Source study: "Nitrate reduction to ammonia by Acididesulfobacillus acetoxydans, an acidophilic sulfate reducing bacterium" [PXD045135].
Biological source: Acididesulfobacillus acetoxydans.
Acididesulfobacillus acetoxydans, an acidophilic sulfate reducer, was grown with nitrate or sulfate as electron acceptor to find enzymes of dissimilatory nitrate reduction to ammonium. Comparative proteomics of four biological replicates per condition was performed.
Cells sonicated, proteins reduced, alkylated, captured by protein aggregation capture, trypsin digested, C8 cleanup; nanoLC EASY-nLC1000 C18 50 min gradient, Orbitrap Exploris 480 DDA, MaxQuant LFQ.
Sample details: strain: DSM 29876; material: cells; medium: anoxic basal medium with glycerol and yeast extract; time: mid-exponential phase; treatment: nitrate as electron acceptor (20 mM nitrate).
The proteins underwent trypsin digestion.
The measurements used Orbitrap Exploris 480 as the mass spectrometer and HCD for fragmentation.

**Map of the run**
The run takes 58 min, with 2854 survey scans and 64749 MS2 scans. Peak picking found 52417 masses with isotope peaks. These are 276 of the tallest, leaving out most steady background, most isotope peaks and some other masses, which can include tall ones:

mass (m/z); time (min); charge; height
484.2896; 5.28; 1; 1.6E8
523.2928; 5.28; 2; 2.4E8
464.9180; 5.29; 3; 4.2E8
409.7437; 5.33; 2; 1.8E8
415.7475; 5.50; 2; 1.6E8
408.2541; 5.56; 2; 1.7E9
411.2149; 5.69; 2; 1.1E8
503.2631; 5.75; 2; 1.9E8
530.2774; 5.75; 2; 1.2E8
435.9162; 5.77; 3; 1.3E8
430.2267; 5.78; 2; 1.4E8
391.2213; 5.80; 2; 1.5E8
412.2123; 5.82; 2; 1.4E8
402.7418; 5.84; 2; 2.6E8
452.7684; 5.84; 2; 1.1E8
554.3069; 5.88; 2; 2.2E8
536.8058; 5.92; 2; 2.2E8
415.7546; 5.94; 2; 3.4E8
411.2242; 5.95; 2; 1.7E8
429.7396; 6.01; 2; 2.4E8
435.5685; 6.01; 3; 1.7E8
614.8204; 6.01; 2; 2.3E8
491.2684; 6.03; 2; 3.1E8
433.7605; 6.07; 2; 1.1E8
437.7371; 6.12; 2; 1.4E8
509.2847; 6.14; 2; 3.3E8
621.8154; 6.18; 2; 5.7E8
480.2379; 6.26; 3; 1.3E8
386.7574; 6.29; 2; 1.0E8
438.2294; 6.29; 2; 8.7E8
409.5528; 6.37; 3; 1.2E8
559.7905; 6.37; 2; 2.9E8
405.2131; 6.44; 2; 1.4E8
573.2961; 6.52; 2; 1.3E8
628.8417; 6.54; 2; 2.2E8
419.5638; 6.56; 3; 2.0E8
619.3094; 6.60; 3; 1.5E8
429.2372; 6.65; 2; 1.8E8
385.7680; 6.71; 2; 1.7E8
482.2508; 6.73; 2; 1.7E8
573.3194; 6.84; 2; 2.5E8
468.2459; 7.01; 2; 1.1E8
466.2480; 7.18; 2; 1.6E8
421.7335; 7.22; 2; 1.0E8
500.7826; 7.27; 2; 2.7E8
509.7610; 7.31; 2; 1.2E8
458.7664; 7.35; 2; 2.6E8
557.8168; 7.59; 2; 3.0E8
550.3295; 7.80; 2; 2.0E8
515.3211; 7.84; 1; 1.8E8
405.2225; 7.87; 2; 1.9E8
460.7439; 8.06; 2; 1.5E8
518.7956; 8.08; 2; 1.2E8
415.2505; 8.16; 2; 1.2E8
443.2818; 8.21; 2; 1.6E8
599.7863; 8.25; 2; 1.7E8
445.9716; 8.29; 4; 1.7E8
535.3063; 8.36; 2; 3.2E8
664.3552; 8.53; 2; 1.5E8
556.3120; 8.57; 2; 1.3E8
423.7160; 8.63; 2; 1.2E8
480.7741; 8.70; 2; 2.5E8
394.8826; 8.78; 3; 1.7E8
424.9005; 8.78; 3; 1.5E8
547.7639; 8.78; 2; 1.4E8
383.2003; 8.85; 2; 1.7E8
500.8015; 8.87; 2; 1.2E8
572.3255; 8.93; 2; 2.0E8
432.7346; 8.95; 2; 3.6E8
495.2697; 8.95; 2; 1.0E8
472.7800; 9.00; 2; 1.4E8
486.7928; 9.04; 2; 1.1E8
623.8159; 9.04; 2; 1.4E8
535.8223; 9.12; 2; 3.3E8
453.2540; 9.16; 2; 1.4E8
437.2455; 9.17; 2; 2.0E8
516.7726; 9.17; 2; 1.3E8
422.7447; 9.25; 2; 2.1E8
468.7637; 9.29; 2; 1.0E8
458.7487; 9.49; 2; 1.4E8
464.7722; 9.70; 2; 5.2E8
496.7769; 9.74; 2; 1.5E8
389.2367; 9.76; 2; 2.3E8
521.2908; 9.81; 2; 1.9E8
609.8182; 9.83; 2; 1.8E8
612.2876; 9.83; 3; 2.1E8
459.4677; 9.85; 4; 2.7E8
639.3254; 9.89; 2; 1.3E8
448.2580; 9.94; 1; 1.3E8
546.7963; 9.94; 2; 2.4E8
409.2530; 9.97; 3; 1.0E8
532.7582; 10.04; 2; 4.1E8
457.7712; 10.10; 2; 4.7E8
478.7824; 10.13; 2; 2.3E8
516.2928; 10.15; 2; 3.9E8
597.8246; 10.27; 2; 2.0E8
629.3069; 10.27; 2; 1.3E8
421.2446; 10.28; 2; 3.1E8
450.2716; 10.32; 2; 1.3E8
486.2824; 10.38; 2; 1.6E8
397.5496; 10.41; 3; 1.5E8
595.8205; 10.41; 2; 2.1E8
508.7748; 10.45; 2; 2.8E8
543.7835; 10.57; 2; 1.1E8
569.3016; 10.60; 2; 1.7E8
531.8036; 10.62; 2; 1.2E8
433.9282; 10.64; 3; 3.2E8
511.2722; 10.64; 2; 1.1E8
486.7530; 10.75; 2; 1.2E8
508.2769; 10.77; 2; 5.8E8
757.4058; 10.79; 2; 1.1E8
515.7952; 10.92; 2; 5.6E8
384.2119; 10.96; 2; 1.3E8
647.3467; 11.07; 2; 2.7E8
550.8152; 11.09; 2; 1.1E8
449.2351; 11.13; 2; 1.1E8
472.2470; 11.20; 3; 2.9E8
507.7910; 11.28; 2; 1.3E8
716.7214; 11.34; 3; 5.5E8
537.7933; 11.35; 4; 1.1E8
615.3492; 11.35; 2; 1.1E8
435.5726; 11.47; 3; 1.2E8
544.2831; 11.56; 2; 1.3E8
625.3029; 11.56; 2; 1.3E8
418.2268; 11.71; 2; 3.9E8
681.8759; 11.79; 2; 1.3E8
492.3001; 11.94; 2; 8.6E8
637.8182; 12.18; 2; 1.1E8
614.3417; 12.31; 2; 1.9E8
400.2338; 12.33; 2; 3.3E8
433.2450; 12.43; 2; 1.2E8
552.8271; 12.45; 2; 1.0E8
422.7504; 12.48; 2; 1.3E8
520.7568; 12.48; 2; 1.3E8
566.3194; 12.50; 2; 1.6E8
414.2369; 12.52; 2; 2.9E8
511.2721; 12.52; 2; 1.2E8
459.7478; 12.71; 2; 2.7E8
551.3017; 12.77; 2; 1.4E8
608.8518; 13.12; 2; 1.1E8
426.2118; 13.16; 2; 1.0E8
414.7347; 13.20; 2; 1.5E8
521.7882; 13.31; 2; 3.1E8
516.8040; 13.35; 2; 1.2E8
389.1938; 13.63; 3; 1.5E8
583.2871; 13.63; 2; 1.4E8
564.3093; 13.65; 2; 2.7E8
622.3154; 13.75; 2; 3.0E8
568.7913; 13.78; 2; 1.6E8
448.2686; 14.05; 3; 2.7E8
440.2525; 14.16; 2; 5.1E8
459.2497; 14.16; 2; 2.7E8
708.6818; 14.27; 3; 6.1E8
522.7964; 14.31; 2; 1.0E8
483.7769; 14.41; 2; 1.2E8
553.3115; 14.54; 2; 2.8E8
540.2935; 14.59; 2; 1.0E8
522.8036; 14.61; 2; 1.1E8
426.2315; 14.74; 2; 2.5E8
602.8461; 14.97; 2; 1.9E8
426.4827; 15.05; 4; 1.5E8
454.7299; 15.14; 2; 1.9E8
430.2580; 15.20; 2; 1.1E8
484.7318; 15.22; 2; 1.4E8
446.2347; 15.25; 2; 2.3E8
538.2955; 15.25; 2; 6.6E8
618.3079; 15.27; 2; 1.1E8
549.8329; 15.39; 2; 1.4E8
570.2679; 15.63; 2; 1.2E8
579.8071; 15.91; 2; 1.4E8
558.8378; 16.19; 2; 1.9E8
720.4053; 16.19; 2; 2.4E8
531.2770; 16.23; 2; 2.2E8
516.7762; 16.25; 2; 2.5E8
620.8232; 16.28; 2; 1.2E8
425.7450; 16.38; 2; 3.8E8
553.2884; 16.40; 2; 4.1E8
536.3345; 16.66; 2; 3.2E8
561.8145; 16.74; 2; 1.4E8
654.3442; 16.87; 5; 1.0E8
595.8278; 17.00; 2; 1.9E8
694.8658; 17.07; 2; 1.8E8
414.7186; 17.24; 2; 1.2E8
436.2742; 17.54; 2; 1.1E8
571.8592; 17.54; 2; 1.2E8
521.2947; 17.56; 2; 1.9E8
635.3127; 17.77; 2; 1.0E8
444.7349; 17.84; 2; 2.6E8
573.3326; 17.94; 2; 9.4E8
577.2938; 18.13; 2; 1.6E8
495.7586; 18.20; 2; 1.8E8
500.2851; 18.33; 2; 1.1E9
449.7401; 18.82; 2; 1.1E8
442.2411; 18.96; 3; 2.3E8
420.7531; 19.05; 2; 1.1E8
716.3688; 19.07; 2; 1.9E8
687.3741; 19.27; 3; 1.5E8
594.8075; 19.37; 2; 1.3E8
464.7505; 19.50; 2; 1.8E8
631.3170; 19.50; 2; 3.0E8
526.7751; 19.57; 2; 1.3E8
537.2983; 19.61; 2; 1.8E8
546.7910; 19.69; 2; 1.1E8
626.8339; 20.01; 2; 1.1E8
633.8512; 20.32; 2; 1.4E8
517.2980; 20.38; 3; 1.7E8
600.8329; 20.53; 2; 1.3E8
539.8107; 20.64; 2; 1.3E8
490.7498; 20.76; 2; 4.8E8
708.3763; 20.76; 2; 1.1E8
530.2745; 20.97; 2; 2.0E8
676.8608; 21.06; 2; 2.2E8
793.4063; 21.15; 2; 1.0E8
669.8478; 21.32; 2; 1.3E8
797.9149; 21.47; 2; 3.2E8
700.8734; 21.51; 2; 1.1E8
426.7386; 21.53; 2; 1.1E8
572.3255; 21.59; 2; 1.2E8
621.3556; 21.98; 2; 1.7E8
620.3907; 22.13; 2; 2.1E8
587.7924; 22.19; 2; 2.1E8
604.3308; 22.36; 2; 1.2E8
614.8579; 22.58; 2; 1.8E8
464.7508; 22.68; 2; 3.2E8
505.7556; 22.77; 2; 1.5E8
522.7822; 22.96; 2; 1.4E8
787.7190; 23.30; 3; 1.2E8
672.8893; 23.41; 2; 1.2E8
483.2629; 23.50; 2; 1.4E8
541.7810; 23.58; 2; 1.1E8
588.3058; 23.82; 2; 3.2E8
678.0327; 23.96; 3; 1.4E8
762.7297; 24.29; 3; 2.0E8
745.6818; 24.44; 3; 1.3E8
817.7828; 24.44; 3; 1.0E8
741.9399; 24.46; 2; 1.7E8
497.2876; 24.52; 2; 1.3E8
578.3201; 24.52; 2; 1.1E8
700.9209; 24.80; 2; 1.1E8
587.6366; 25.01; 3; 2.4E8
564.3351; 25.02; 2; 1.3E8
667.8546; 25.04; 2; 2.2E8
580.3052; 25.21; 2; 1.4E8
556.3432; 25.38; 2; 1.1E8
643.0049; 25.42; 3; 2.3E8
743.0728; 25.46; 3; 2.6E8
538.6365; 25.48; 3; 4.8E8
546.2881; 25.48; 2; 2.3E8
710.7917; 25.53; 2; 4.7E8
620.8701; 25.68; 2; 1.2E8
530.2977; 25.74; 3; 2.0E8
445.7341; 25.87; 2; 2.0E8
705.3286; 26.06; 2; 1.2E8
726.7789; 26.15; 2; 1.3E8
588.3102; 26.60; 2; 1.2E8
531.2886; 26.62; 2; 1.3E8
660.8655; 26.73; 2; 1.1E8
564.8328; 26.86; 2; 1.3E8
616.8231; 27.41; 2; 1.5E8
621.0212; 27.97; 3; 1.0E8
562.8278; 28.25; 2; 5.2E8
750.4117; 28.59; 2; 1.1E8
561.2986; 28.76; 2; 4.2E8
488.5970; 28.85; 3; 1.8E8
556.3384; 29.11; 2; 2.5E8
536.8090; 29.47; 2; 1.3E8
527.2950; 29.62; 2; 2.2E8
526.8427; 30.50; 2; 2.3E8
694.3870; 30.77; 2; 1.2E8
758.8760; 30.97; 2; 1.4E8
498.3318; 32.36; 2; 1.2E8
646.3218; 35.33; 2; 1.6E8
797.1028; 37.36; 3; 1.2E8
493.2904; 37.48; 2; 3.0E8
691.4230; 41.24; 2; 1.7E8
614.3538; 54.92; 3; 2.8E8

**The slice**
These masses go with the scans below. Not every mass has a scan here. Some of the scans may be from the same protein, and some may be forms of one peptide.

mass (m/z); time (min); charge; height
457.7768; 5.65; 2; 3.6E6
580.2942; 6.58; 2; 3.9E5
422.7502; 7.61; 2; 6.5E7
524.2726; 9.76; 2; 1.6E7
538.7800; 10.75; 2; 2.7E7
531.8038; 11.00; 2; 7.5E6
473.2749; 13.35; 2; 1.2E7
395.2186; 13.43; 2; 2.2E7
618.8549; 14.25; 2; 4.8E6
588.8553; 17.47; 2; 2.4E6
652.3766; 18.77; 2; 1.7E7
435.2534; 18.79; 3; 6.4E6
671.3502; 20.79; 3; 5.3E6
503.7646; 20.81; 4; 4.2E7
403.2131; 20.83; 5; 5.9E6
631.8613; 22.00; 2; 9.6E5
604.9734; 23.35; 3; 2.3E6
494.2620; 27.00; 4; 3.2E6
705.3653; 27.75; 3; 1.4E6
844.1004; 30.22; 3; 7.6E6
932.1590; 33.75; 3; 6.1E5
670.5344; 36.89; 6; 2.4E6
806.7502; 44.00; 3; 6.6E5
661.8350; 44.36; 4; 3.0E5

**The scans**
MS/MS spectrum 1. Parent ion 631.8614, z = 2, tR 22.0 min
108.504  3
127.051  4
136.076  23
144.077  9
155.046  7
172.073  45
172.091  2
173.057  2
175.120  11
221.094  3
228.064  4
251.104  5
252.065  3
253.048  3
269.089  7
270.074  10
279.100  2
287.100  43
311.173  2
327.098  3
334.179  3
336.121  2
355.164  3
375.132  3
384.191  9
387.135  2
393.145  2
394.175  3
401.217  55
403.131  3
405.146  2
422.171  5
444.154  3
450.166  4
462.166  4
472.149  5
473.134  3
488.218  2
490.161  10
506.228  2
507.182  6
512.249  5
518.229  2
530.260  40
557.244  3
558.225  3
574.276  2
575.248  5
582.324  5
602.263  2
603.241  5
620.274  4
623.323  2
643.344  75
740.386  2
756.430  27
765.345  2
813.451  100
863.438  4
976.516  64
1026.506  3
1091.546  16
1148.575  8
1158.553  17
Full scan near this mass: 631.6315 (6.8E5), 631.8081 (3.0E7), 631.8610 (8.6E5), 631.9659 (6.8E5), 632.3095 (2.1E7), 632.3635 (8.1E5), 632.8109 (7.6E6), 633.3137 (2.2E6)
Likeliest peptide: VPNVIHMPLSR
Conf.: good, 85%
Peaks accounted for: 175.120 -> y1, 311.173 -> b3, 582.324 -> y10++, 643.344 -> b6-NH3, 740.386 -> y6
Likely interfering peptide: NGDYGLLEPER (2+, m/z 631.81): 172.073 -> b2, 287.100 -> b3, 401.217 -> y3, 507.182 -> b5, 530.260 -> y4, 756.430 -> y6, 813.451 -> y7, 976.516 -> y8

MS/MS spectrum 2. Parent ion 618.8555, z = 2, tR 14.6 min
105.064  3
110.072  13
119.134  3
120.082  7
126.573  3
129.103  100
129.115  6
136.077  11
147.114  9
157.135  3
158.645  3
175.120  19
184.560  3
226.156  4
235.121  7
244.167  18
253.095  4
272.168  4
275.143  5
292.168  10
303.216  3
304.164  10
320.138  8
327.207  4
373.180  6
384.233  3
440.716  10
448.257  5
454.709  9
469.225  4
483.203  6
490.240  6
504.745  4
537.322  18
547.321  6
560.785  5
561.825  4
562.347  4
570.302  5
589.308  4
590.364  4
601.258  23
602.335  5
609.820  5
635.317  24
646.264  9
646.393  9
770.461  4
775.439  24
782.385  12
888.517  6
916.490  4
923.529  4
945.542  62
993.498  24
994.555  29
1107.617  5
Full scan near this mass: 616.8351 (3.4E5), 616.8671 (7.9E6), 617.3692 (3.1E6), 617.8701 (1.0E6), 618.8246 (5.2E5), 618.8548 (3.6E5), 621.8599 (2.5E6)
Likeliest peptide: YKGIEVVTATR
Conf.: firm, 99%
Peaks accounted for: 129.115 -> imm. R, 136.077 -> imm. Y, 175.120 -> y1, 275.143 -> b2-NH3, 292.168 -> b2, 448.257 -> y4, 537.322 -> y10++, 547.321 -> y5, 646.393 -> y6, 775.439 -> y7, 888.517 -> y8, 945.542 -> y9

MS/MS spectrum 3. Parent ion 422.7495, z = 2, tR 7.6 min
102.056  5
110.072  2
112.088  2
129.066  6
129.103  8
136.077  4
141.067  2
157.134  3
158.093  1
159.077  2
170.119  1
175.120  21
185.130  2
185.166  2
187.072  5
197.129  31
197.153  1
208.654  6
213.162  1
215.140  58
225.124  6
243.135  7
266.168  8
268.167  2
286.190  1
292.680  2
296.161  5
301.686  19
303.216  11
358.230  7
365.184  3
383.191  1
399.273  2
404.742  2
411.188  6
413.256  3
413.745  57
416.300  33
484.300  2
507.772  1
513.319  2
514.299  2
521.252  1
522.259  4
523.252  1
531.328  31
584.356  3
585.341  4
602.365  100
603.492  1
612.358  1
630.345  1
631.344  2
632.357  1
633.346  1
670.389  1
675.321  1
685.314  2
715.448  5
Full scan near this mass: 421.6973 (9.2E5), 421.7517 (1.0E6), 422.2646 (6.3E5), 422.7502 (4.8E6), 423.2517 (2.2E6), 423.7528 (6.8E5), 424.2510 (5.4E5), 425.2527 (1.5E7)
Likeliest peptide: EIADLKR
Conf.: firm, 99%
Peaks accounted for: 102.056 -> a1, 112.088 -> imm. R-NH3, 157.134 -> int IA-CO, 158.093 -> y1-NH3, 159.077 -> int AD-CO, 175.120 -> y1, 185.130 -> int IA, 187.072 -> int AD, 215.140 -> a2, 225.124 -> b2-H2O, 243.135 -> b2, 266.168 -> y4++, 286.190 -> y2-NH3, 292.680 -> y5-H2O++, 296.161 -> b3-H2O, 301.686 -> y5++, 303.216 -> y2, 358.230 -> y6++, 399.273 -> y3-NH3, 411.188 -> b4-H2O, 413.745 -> prec-H2O++, 416.300 -> y3, 513.319 -> y4-H2O, 514.299 -> y4-NH3, 531.328 -> y4, 584.356 -> y5-H2O, 585.341 -> y5-NH3, 602.365 -> y5, 715.448 -> y6

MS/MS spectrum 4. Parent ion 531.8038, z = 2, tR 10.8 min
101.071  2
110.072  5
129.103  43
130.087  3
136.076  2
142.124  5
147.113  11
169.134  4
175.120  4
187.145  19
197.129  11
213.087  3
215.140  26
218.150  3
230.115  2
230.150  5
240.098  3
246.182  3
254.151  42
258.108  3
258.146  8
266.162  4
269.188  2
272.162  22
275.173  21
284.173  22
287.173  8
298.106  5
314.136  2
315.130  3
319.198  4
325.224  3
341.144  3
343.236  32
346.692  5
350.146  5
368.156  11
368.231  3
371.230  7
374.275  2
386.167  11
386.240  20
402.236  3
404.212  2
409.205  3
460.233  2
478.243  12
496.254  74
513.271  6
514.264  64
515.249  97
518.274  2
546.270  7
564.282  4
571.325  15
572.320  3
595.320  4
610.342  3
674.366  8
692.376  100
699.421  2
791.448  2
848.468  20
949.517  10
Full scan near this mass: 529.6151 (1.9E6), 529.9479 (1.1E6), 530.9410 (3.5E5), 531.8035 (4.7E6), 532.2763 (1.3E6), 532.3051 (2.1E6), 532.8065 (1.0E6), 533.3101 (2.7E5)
Likeliest peptide: ITGVPVPDHK
Conf.: firm, 99%
Peaks accounted for: 110.072 -> imm. H, 129.103 -> y1-H2O, 130.087 -> y1-NH3, 147.113 -> y1, 187.145 -> a2, 197.129 -> b2-H2O, 213.087 -> int PD, 215.140 -> b2, 254.151 -> b3-H2O, 258.146 -> int TGV, 266.162 -> y2-H2O, 272.162 -> b3, 284.173 -> y2, 343.236 -> a4, 346.692 -> y6++, 350.146 -> int PDH, 371.230 -> b4, 478.243 -> y4-H2O, 496.254 -> y4, 546.270 -> int PVPDH, 595.320 -> y5, 674.366 -> y6-H2O, 692.376 -> y6, 791.448 -> y7, 848.468 -> y8, 949.517 -> y9

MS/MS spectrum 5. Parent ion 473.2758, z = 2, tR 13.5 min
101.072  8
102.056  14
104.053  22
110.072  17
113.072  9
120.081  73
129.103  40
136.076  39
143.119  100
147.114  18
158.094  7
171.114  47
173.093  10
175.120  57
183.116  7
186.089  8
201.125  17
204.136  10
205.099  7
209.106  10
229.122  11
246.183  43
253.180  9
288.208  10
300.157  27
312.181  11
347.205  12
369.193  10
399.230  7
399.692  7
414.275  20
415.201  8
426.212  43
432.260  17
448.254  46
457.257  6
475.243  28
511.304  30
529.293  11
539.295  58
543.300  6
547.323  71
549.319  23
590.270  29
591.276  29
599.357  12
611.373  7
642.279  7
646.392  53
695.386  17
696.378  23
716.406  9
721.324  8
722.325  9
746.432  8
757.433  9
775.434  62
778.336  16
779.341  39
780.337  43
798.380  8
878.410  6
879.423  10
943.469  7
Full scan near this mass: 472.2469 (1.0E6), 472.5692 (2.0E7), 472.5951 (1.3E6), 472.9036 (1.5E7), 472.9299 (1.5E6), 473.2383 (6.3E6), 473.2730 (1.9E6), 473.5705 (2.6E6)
Relative to scan 2, this peptide measures about 291.16 Da lighter. Recurring here: scan 2's y1, y4, y5, y6 and y7.
Likeliest peptide: GIEVVTATR
Conf.: firm, 99%
Peaks accounted for: 102.056 -> imm. E, 143.119 -> a2, 158.094 -> y1-NH3, 171.114 -> b2, 175.120 -> y1, 300.157 -> b3, 347.205 -> y3, 399.230 -> b4, 448.254 -> y4, 547.323 -> y5, 646.392 -> y6, 775.434 -> y7
Likely interfering peptide: RPDGIVGMDYHR (3+, m/z 472.57): 312.181 -> y2, 369.193 -> b3, 426.212 -> b4, 475.243 -> y3, 539.295 -> b5, 590.270 -> y4, 695.386 -> b7, 778.336 -> y6

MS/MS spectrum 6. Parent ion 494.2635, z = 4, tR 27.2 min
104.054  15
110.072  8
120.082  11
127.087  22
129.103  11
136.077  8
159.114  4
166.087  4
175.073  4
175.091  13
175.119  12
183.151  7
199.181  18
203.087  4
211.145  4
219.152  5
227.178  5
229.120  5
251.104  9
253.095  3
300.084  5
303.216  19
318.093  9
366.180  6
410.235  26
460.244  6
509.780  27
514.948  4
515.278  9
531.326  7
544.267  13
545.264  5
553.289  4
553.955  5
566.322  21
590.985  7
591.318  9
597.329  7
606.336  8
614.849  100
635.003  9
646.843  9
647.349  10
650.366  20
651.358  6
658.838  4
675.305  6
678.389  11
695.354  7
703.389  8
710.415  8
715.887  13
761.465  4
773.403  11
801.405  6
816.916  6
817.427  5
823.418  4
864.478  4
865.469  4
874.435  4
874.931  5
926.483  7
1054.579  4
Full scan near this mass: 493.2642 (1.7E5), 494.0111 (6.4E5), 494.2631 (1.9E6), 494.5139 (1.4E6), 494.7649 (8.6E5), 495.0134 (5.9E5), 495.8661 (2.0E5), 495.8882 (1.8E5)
Likeliest peptide: LLDSDMAPLVAREMEKR
Conf.: firm, 99%
Peaks accounted for: 104.054 -> imm. M, 175.091 -> int MA-CO, 175.119 -> y1, 183.151 -> int PL-CO, 199.181 -> a2, 203.087 -> int MA, 211.145 -> int PL, 227.178 -> b2, 229.120 -> int LD, 300.084 -> int DSD-H2O, 303.216 -> y2, 318.093 -> int DSD, 410.235 -> y10+++, 460.244 -> y7++, 509.780 -> y8++, 544.267 -> b5, 566.322 -> y9++, 606.336 -> y10-NH3++, 614.849 -> y10++, 650.366 -> y11++, 675.305 -> b6, 715.887 -> y12++, 773.403 -> y13++, 816.916 -> y14++, 874.435 -> y15++, 874.931 -> y15++ iso1

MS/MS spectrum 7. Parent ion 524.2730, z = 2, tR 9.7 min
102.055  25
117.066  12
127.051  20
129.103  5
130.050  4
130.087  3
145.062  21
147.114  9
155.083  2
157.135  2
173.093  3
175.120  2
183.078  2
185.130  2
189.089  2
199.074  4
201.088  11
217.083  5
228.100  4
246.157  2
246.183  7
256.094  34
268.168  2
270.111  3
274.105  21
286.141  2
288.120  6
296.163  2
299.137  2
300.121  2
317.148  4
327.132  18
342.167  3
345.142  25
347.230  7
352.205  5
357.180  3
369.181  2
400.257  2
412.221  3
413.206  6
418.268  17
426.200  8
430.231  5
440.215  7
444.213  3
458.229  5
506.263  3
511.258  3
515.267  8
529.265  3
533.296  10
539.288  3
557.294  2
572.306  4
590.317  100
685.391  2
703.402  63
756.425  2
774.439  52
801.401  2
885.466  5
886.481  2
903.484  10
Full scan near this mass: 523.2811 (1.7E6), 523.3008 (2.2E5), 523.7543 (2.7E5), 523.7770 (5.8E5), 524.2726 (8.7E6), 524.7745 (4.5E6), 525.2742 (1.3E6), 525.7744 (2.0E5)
Likeliest peptide: GSEALGDATVK
Conf.: firm, 99%
Peaks accounted for: 102.055 -> imm. E, 117.066 -> a2, 127.051 -> b2-H2O, 129.103 -> y1-H2O, 130.087 -> y1-NH3, 145.062 -> b2, 147.114 -> y1, 155.083 -> int AT-H2O, 157.135 -> int AL-CO, 173.093 -> int AT, 183.078 -> int EA-H2O, 185.130 -> int AL, 189.089 -> int SE-CO, 199.074 -> int SE-H2O, 201.088 -> int EA, 217.083 -> int SE, 246.183 -> y2, 256.094 -> b3-H2O, 270.111 -> int SEA-H2O, 274.105 -> b3, 286.141 -> int LGD, 288.120 -> int SEA, 317.148 -> a4, 327.132 -> b4-H2O, 345.142 -> b4, 347.230 -> y3, 352.205 -> y7++, 357.180 -> int ALGD, 400.257 -> y4-H2O, 418.268 -> y4, 430.231 -> a5, 440.215 -> b5-H2O, 458.229 -> b5, 515.267 -> prec-H2O++, 533.296 -> y5, 572.306 -> y6-H2O, 590.317 -> y6, 685.391 -> y7-H2O, 703.402 -> y7, 756.425 -> y8-H2O, 774.439 -> y8, 885.466 -> y9-H2O, 903.484 -> y9

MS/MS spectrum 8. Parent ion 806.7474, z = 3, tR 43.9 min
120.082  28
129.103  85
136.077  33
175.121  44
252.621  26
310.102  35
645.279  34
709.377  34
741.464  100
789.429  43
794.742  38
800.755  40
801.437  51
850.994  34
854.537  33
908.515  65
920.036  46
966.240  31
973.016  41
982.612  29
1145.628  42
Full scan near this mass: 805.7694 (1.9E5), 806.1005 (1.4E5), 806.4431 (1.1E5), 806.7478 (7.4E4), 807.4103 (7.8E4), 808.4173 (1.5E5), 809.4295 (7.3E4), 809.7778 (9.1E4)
Likeliest peptide: unidentified

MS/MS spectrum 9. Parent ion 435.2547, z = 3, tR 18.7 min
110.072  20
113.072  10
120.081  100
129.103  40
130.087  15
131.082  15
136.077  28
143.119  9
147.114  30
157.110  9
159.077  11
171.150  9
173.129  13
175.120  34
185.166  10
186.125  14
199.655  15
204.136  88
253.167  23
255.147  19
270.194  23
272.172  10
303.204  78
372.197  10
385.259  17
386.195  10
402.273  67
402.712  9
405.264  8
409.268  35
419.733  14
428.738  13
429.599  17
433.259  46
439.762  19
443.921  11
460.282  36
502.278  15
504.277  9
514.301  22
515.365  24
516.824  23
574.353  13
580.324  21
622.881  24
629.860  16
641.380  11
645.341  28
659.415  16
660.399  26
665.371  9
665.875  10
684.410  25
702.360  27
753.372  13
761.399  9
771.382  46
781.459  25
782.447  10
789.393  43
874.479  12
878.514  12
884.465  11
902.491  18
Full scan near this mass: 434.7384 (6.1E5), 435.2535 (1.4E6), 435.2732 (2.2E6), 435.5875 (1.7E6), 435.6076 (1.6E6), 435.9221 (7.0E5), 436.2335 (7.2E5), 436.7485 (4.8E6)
Likeliest peptide: LRYPDGSLVVGK
Conf.: firm, 99%
Peaks accounted for: 129.103 -> y1-H2O, 130.087 -> y1-NH3, 136.077 -> imm. Y, 147.114 -> y1, 186.125 -> y2-H2O, 204.136 -> y2, 253.167 -> b2-NH3, 270.194 -> b2, 303.204 -> y3, 386.195 -> b7-H2O++, 402.273 -> y4, 405.264 -> a3, 433.259 -> b3, 645.341 -> b5, 659.415 -> y7, 702.360 -> b6, 761.399 -> a7, 771.382 -> b7-H2O, 789.393 -> b7, 884.465 -> b8-H2O
Likely interfering peptide: RRLPPGLELPR (3+, m/z 435.27): 175.120 -> y1, 272.172 -> y2, 385.259 -> y3, 514.301 -> y4, 684.410 -> y6, 781.459 -> y7, 878.514 -> y8

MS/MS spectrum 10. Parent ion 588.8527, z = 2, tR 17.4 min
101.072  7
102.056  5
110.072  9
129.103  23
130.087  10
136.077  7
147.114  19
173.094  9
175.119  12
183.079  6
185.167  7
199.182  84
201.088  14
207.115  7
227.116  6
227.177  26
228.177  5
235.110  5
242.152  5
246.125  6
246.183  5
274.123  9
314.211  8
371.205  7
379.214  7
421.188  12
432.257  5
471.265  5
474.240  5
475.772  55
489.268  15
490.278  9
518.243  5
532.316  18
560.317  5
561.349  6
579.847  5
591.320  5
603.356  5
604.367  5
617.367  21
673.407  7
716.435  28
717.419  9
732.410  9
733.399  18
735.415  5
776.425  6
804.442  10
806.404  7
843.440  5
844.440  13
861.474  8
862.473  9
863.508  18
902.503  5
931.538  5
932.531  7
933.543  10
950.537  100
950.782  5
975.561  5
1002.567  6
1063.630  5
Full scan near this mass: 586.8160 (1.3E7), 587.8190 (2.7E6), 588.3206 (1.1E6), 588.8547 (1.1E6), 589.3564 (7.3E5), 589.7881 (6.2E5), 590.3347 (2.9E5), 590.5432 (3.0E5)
Likeliest peptide: LISFVKENVK
Conf.: good, 90%
Peaks accounted for: 102.056 -> imm. E, 129.103 -> y1-H2O, 130.087 -> y1-NH3, 147.114 -> y1, 199.182 -> a2, 207.115 -> int SF-CO, 227.177 -> b2, 235.110 -> int SF, 246.183 -> y2, 314.211 -> b3, 432.257 -> y7++, 471.265 -> y4-H2O, 475.772 -> y8++, 489.268 -> y4, 532.316 -> y9++, 579.847 -> prec-H2O++, 617.367 -> y5, 716.435 -> y6, 863.508 -> y7, 931.538 -> b8, 932.531 -> y8-H2O, 950.537 -> y8, 1063.630 -> y9

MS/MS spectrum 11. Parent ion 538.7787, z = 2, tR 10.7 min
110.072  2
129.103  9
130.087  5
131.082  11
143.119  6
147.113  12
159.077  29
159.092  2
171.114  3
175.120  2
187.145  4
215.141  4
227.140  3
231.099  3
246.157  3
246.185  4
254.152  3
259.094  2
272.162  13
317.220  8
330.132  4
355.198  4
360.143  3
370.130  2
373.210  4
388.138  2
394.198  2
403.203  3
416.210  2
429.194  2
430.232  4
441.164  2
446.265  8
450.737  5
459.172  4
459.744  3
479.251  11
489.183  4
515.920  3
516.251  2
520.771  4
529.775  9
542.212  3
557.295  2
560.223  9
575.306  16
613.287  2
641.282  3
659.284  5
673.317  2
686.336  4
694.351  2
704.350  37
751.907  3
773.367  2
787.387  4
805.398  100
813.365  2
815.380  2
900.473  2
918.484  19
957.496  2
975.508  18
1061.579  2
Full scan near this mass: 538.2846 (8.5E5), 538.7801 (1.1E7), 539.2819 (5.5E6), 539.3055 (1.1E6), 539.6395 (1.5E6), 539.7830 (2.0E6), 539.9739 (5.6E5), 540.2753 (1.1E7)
Likeliest peptide: TGLTEEEAVK
Conf.: firm, 99%
Peaks accounted for: 129.103 -> y1-H2O, 130.087 -> y1-NH3, 131.082 -> a2, 143.119 -> int GL-CO, 147.113 -> y1, 159.077 -> b2, 171.114 -> int GL, 187.145 -> int LT-CO, 215.141 -> int LT, 231.099 -> int TE, 246.185 -> y2, 254.152 -> b3-H2O, 259.094 -> int EE, 272.162 -> b3, 317.220 -> y3, 330.132 -> int EEA, 355.198 -> b4-H2O, 360.143 -> int TEE, 373.210 -> b4, 388.138 -> int EEE, 394.198 -> y7-H2O++, 403.203 -> y7++, 446.265 -> y4, 450.737 -> y8-H2O++, 459.172 -> int EEEA, 459.744 -> y8++, 479.251 -> y9-H2O++, 489.183 -> int TEEE, 529.775 -> prec-H2O++, 557.295 -> y5-H2O, 575.306 -> y5, 613.287 -> b6-H2O, 686.336 -> y6-H2O, 704.350 -> y6, 787.387 -> y7-H2O, 805.398 -> y7, 813.365 -> b8-H2O, 900.473 -> y8-H2O, 918.484 -> y8, 957.496 -> y9-H2O, 975.508 -> y9

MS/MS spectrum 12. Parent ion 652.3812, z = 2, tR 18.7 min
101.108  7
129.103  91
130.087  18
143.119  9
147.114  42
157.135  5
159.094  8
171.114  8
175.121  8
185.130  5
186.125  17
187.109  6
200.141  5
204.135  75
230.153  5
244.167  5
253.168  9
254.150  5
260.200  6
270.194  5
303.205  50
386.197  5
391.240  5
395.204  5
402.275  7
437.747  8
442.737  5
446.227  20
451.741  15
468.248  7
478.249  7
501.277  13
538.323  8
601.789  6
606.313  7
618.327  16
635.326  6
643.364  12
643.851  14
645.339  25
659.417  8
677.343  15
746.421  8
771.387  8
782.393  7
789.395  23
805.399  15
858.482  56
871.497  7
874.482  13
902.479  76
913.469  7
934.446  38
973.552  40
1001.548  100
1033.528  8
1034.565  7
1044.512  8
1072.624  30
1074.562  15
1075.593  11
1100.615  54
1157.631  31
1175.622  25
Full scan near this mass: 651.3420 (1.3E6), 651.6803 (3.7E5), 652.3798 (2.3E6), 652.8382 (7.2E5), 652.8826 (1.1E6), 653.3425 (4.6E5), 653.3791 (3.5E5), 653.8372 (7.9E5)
The same neutral mass as scan 9, in a different charge state and at about the same time. Shared peaks include scan 9's b2, b5, b7, y1, y2, y3, y4 and y7.
Likeliest peptide: LRYPDGSLVVGK
Conf.: good, 90%
Peaks accounted for: 101.108 -> imm. K, 129.103 -> y1-H2O, 130.087 -> y1-NH3, 147.114 -> y1, 186.125 -> y2-H2O, 187.109 -> y2-NH3, 204.135 -> y2, 253.168 -> b2-NH3, 270.194 -> b2, 303.205 -> y3, 386.197 -> b7-H2O++, 395.204 -> b7++, 402.275 -> y4, 442.737 -> b8-H2O++, 451.741 -> b8++, 501.277 -> b9++, 643.364 -> prec-H2O++, 645.339 -> b5, 659.417 -> y7, 771.387 -> b7-H2O, 789.395 -> b7, 871.497 -> y9, 874.482 -> a8, 902.479 -> b8, 973.552 -> a9, 1001.548 -> b9, 1034.565 -> y10, 1072.624 -> a10, 1100.615 -> b10, 1157.631 -> b11
Likely interfering peptide: GLTVEQAQAMTR (2+, m/z 652.84): 171.114 -> b2, 175.121 -> y1, 478.249 -> y4, 677.343 -> y6, 805.399 -> y7, 934.446 -> y8

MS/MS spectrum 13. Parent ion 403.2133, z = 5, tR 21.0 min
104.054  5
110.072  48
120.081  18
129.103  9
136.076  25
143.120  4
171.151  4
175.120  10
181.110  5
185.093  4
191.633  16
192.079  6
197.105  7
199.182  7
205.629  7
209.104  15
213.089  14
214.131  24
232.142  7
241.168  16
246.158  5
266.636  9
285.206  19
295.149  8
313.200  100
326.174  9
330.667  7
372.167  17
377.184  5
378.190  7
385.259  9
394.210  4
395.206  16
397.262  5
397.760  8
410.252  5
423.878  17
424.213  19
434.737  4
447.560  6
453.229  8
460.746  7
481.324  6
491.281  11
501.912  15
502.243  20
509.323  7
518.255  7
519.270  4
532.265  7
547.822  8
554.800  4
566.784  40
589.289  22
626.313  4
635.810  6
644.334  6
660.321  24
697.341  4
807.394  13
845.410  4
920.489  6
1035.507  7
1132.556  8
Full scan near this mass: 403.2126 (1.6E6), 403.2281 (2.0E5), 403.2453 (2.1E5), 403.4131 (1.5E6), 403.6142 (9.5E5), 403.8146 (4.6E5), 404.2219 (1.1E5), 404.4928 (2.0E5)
Likeliest peptide: GRVPVYAHPDLFAGHYGR
Conf.: firm, 99%
Peaks accounted for: 110.072 -> imm. H, 120.081 -> imm. F, 136.076 -> imm. Y, 175.120 -> y1, 181.110 -> int AH-CO, 185.093 -> int PD-CO, 197.105 -> b2-NH3, 205.629 -> b4++, 209.104 -> int AH, 213.089 -> int PD, 214.131 -> b2, 232.142 -> y2, 246.158 -> b5-H2O++, 266.636 -> y4++, 285.206 -> a3, 295.149 -> y5++, 313.200 -> b3, 326.174 -> int PDL, 330.667 -> y6++, 372.167 -> int YAH, 378.190 -> y10+++, 395.206 -> y3, 410.252 -> b4, 423.878 -> y11+++, 424.213 -> y11+++ iso1, 447.560 -> y12+++, 460.746 -> y8++, 481.324 -> a5, 501.912 -> y13+++, 502.243 -> y13+++ iso1, 509.323 -> b5, 518.255 -> y9++, 532.265 -> y4, 566.784 -> y10++, 589.289 -> y5, 626.313 -> y11-H2O++, 660.321 -> y6, 807.394 -> y7, 920.489 -> y8, 1035.507 -> y9, 1132.556 -> y10

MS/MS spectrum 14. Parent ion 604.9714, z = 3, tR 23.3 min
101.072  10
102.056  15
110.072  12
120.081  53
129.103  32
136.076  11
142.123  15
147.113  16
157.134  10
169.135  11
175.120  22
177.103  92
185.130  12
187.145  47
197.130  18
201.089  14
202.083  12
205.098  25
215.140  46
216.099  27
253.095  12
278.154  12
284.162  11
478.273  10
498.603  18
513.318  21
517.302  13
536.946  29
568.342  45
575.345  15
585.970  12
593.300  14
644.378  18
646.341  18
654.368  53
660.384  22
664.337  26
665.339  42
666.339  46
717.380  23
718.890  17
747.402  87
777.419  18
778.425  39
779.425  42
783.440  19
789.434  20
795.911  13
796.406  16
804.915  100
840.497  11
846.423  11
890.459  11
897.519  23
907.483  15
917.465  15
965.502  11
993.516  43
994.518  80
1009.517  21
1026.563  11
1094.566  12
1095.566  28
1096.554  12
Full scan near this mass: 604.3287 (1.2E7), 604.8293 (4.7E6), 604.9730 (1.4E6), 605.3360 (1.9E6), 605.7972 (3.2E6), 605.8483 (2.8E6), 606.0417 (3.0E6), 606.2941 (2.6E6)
Likeliest peptide: GFN[Deamidated]GEGDKYLGVPFRR
Conf.: good, 90%
Peaks accounted for: 102.056 -> imm. E, 120.081 -> imm. F, 136.076 -> imm. Y, 175.120 -> y1, 177.103 -> a2, 205.098 -> b2, 498.603 -> y13+++, 536.946 -> y14+++, 568.342 -> y9++, 575.345 -> y4, 585.970 -> y15+++, 654.368 -> y11++, 718.890 -> y12++, 747.402 -> y13++, 795.911 -> y14-H2O++, 796.406 -> y14-NH3++, 804.915 -> y14++

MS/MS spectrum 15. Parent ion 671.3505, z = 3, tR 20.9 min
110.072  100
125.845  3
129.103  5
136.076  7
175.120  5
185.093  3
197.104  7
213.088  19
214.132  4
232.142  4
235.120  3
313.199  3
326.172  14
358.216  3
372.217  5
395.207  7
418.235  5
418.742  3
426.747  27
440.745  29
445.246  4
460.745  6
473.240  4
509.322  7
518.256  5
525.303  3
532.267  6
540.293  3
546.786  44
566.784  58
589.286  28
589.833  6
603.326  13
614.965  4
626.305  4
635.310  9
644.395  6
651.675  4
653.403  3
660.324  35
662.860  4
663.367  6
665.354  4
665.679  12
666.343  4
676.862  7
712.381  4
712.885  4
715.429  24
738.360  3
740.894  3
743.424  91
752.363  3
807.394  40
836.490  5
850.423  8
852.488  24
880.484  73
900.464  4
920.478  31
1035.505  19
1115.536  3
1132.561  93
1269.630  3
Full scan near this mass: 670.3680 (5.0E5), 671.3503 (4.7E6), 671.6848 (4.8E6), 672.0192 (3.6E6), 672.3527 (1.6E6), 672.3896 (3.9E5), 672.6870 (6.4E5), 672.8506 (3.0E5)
Same neutral mass as scan 13, at another charge and at about the same time. The peaks in common include that scan's y6, y7, y8, y8++, y9, y9++, y10 and y10++.
Likeliest peptide: GRVPVYAHPDLFAGHYGR
Conf.: firm, 99%
Peaks accounted for: 110.072 -> imm. H, 136.076 -> imm. Y, 175.120 -> y1, 185.093 -> int PD-CO, 197.104 -> b2-NH3, 213.088 -> int PD, 214.132 -> b2, 232.142 -> y2, 235.120 -> int HP, 313.199 -> b3, 326.172 -> int PDL, 372.217 -> b7++, 395.207 -> y3, 440.745 -> b8++, 460.745 -> y8++, 473.240 -> int PDLF, 509.322 -> b5, 518.256 -> y9++, 532.267 -> y4, 546.786 -> b10++, 566.784 -> y10++, 589.286 -> y5, 603.326 -> b11++, 626.305 -> y11-H2O++, 635.310 -> y11++, 660.324 -> y6, 665.679 -> prec-NH3+++, 676.862 -> b12++, 712.381 -> b13++, 712.885 -> b13++ iso1, 715.429 -> a7, 740.894 -> b14++, 743.424 -> b7, 752.363 -> y13++, 807.394 -> y7, 850.423 -> y15++, 852.488 -> a8, 880.484 -> b8, 920.478 -> y8, 1035.505 -> y9, 1115.536 -> y10-NH3, 1132.561 -> y10

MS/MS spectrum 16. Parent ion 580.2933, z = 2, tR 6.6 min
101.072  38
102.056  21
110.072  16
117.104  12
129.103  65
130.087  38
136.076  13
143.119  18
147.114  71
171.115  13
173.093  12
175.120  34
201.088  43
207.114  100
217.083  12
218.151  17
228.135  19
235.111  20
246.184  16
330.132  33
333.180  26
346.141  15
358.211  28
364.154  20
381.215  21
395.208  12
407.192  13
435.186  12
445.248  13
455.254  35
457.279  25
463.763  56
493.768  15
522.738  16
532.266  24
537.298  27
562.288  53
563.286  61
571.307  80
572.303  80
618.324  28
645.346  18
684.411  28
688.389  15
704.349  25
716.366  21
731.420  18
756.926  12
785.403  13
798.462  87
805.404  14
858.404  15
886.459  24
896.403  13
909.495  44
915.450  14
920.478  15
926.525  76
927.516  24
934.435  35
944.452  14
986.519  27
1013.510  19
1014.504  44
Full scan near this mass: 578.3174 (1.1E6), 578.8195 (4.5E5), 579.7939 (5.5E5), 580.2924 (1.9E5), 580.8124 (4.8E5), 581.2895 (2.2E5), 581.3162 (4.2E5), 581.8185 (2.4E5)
Likeliest peptide: no confident match

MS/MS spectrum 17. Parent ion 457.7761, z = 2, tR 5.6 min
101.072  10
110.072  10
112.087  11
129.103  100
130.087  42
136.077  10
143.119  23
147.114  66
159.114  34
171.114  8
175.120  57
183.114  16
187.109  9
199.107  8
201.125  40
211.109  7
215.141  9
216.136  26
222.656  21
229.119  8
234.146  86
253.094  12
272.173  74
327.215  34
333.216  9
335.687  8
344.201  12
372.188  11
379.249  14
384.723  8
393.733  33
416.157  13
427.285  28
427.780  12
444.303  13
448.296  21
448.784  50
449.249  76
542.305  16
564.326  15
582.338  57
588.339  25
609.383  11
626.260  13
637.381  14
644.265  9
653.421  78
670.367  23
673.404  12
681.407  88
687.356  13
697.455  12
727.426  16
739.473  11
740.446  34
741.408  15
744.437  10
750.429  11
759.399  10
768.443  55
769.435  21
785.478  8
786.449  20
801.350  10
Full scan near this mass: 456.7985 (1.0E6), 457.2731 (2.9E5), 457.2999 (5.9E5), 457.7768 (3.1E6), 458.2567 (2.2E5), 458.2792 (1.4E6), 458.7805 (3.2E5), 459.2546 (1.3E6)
Likeliest peptide: K[Acetyl]RSLPGSK
Conf.: speculative, 35%
Peaks accounted for: 112.087 -> imm. R-NH3, 129.103 -> y1-H2O, 130.087 -> y1-NH3, 143.119 -> a1, 147.114 -> y1, 216.136 -> y2-H2O, 234.146 -> y2, 327.215 -> b2, 384.723 -> b7++, 588.339 -> y6, 681.407 -> b6, 740.446 -> a7, 744.437 -> y7, 750.429 -> b7-H2O, 768.443 -> b7

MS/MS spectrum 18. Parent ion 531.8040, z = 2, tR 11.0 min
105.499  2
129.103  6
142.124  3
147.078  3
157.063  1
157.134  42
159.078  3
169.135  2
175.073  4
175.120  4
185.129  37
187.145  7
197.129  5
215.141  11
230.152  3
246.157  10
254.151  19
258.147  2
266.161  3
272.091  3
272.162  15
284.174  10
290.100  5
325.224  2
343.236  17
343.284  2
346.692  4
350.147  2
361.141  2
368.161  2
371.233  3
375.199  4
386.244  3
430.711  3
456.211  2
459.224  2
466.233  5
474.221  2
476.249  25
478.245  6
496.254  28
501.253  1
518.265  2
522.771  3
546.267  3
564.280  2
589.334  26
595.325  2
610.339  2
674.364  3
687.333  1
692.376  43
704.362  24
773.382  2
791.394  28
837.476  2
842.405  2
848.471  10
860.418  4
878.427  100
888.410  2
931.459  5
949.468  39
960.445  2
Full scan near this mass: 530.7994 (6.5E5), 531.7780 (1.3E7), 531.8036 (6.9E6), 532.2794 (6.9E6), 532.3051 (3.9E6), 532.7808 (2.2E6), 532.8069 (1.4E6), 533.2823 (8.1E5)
The same precursor as scan 4 and at about the same time. Shared peaks include scan 4's b3, b4, y2, y4, y5, y6, y6++ and y8.
Likeliest peptide: ITGVPVPDHK
Conf.: firm, 99%
Peaks accounted for: 129.103 -> y1-H2O, 187.145 -> a2, 197.129 -> b2-H2O, 215.141 -> b2, 254.151 -> b3-H2O, 258.147 -> int TGV, 266.161 -> y2-H2O, 272.162 -> b3, 284.174 -> y2, 343.236 -> a4, 346.692 -> y6++, 350.147 -> int PDH, 371.233 -> b4, 478.245 -> y4-H2O, 496.254 -> y4, 546.267 -> int PVPDH, 595.325 -> y5, 674.364 -> y6-H2O, 692.376 -> y6, 848.471 -> y8
Likely interfering peptide: LASSDITEAR (2+, m/z 531.78): 175.120 -> y1, 185.129 -> b2, 246.157 -> y2, 375.199 -> y3, 474.221 -> b5, 476.249 -> y4, 589.334 -> y5, 704.362 -> y6, 791.394 -> y7, 878.427 -> y8, 949.468 -> y9

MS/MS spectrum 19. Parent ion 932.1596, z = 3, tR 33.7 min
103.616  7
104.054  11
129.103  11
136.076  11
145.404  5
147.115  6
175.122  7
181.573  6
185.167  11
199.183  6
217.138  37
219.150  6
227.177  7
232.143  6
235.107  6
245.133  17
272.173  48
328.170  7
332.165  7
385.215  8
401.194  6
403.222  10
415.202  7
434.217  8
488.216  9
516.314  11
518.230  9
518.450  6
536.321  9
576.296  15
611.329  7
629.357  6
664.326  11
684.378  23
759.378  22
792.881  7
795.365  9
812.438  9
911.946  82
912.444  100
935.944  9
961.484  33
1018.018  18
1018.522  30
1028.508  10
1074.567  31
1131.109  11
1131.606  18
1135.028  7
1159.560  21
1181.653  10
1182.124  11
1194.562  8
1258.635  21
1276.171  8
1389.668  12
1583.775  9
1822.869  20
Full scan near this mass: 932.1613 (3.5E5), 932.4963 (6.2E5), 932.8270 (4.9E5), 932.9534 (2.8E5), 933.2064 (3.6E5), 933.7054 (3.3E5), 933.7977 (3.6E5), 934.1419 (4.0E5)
Likeliest peptide: MLSTTLILVPAAGHMVMSEQPQAVNR
Conf.: firm, 99%
Peaks accounted for: 104.054 -> imm. M, 175.122 -> y1, 199.183 -> int LI-CO, 217.138 -> a2, 227.177 -> int LI, 245.133 -> b2, 332.165 -> b3, 403.222 -> int LSTT, 415.202 -> b4-H2O, 434.217 -> int PAAGH, 684.378 -> y6, 812.438 -> y7, 911.946 -> y17++, 912.444 -> y17++ iso1, 961.484 -> y18++, 1018.018 -> y19++, 1018.522 -> y19++ iso1, 1028.508 -> y9, 1074.567 -> y20++, 1131.109 -> y21++, 1131.606 -> y21++ iso1, 1159.560 -> y10, 1258.635 -> y11, 1389.668 -> y12, 1822.869 -> y17

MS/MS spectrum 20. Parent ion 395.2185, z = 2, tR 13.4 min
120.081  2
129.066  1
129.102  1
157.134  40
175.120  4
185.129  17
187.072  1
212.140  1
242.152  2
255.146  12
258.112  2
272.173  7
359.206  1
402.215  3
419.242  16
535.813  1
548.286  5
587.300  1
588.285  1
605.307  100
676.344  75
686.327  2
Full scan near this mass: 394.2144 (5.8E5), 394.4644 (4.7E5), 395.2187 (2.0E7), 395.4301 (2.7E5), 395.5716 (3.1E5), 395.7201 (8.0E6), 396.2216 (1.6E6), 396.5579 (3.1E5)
Likeliest peptide: LAGEFPR
Conf.: firm, 99%
Peaks accounted for: 120.081 -> imm. F, 129.066 -> int AG, 157.134 -> a2, 175.120 -> y1, 185.129 -> b2, 187.072 -> int GE, 242.152 -> b3, 255.146 -> y2-NH3, 258.112 -> int AGE, 272.173 -> y2, 402.215 -> y3-NH3, 419.242 -> y3, 548.286 -> y4, 587.300 -> y5-H2O, 588.285 -> y5-NH3, 605.307 -> y5, 676.344 -> y6

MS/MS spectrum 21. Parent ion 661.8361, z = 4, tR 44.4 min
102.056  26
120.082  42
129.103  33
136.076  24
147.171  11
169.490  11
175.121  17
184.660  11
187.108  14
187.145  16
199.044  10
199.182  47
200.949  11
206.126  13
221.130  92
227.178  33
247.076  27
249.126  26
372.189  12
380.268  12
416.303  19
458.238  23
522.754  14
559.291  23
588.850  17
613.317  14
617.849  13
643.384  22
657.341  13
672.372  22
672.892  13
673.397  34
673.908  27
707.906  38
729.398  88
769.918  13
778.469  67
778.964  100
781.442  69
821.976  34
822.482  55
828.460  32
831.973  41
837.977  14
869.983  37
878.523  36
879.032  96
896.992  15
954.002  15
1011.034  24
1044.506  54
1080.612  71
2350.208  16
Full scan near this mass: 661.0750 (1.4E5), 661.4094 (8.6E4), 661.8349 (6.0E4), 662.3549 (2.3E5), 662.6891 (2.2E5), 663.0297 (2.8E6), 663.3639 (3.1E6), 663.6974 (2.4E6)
Likeliest peptide: MDYTIDNETFETLAREIADLKR
Conf.: good, 90%
Peaks accounted for: 102.056 -> imm. E, 120.082 -> imm. F, 136.076 -> imm. Y, 175.121 -> y1, 247.076 -> b2, 416.303 -> y3, 643.384 -> y11++, 657.341 -> prec-H2O++++, 707.906 -> y12++, 781.442 -> y13++, 831.973 -> y14++, 1011.034 -> y17++

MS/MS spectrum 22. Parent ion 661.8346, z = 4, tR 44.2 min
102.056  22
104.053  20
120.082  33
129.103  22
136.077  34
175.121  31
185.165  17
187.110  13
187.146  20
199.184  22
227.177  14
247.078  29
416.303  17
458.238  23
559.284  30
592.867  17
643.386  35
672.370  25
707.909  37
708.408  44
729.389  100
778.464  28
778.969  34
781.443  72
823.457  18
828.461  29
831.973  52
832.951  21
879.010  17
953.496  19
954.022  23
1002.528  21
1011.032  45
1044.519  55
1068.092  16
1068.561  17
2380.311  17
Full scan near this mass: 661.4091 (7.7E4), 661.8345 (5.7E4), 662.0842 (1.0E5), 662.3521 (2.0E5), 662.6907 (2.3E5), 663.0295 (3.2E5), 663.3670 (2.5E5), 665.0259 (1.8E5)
Same precursor as scan 21 and at about the same time. Recurring here: that scan's b2, y1, y3, y11++, y12++, y13++, y14++ and y17++.
Likeliest peptide: MDYTIDNETFETLAREIADLKR
Conf.: good, 90%
Peaks accounted for: 102.056 -> imm. E, 104.053 -> imm. M, 120.082 -> imm. F, 136.077 -> imm. Y, 175.121 -> y1, 247.078 -> b2, 416.303 -> y3, 592.867 -> y10++, 643.386 -> y11++, 707.909 -> y12++, 708.408 -> y12++ iso1, 781.443 -> y13++, 823.457 -> y14-NH3++, 831.973 -> y14++, 1002.528 -> y17-NH3++, 1011.032 -> y17++

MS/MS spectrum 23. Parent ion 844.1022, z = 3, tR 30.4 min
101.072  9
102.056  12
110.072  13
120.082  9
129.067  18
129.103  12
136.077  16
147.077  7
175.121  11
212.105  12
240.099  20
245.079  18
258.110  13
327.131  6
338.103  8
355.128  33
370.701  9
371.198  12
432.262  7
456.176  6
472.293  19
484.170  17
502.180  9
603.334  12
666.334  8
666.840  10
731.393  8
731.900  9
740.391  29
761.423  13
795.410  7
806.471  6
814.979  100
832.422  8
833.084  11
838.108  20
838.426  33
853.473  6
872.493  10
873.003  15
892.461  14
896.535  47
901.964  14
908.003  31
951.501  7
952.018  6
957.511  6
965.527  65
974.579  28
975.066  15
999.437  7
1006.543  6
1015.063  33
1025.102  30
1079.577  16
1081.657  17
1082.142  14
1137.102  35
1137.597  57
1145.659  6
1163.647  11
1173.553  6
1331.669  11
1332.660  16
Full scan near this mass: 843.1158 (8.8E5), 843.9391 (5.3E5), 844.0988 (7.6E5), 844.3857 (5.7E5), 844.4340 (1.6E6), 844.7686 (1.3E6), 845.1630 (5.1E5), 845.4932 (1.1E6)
Likeliest peptide: EQDEVDADPLRVPNVIHMPLSR
Conf.: firm, 99%
Peaks accounted for: 101.072 -> imm. Q, 102.056 -> a1, 110.072 -> imm. H, 175.121 -> y1, 212.105 -> int PN, 240.099 -> b2-H2O, 245.079 -> int DE, 258.110 -> b2, 355.128 -> b3-H2O, 370.701 -> y6++, 472.293 -> y4, 484.170 -> b4-H2O, 502.180 -> b4, 603.334 -> y5, 740.391 -> y6, 806.471 -> y14-NH3++, 814.979 -> y14++, 838.108 -> prec-H2O+++, 838.426 -> prec-NH3+++, 853.473 -> y7, 872.493 -> y15++, 908.003 -> y16++, 965.527 -> y17++, 1006.543 -> y18-NH3++, 1015.063 -> y18++, 1079.577 -> y19++, 1137.102 -> y20++, 1137.597 -> y20++ iso1, 1163.647 -> y10

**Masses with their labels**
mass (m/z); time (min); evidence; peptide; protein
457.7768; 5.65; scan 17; K[Acetyl]RSLPGSK (only a guess); nadA, if the peptide is right
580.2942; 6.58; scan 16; unlabelled; -
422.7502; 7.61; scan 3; EIADLKR; nadA
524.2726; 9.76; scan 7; GSEALGDATVK; leuA
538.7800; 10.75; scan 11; TGLTEEEAVK; Coenzyme A disulfide reductase (A0A8S0W420)
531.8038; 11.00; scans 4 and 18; ITGVPVPDHK; leuA
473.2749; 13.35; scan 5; GIEVVTATR; Coenzyme A disulfide reductase (A0A8S0W420)
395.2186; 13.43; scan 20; LAGEFPR; Metallo-beta-lactamase super protein (A0A8S0WLJ8)
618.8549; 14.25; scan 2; YKGIEVVTATR; Coenzyme A disulfide reductase (A0A8S0W420)
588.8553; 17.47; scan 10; LISFVKENVK; leuA
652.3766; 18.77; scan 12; LRYPDGSLVVGK; leuA
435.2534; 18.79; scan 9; LRYPDGSLVVGK; leuA
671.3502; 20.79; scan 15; GRVPVYAHPDLFAGHYGR; Metallo-beta-lactamase super protein (A0A8S0WLJ8)
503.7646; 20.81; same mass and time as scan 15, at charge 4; GRVPVYAHPDLFAGHYGR; Metallo-beta-lactamase super protein (A0A8S0WLJ8)
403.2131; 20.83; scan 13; GRVPVYAHPDLFAGHYGR; Metallo-beta-lactamase super protein (A0A8S0WLJ8)
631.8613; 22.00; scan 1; VPNVIHMPLSR; Coenzyme A disulfide reductase (A0A8S0W420)
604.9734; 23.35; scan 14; GFN[Deamidated]GEGDKYLGVPFRR; Metallo-beta-lactamase super protein (A0A8S0WLJ8)
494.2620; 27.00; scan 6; LLDSDMAPLVAREMEKR; Coenzyme A disulfide reductase (A0A8S0W420)
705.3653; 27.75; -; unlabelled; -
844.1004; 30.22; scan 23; EQDEVDADPLRVPNVIHMPLSR; Coenzyme A disulfide reductase (A0A8S0W420)
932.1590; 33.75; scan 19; MLSTTLILVPAAGHMVMSEQPQAVNR; Alpha/beta hydrolase fold-1 (A0A8S0VWB0)
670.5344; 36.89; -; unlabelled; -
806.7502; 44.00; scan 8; unlabelled; -
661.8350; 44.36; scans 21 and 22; MDYTIDNETFETLAREIADLKR; nadA

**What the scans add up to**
- Scans 1, 2, 5, 6, 11 and 23: 6 peptides of Coenzyme A disulfide reductase (DEACI_2851, A0A8S0W420). These scans cover residues 75-85, 195-211, 349-358 and 485-506 of its 559 residues.
- Scans 3, 21 and 22: 2 peptides of Quinolinate synthase (nadA, A0A8S0X3A6). These scans cover residues 1-22 of its 309 residues. Scan 17 may belong here too.
- Scans 4, 7, 9, 10, 12 and 18: 4 peptides of 2-isopropylmalate synthase (leuA, A0A8S0XXB5). These scans cover residues 182-191, 275-284 and 454-476 of its 505 residues.
- Scans 13, 14, 15 and 20: 3 peptides of Metallo-beta-lactamase super protein (DEACI_0683, A0A8S0WLJ8). These scans cover residues 84-117 and 259-265 of its 278 residues.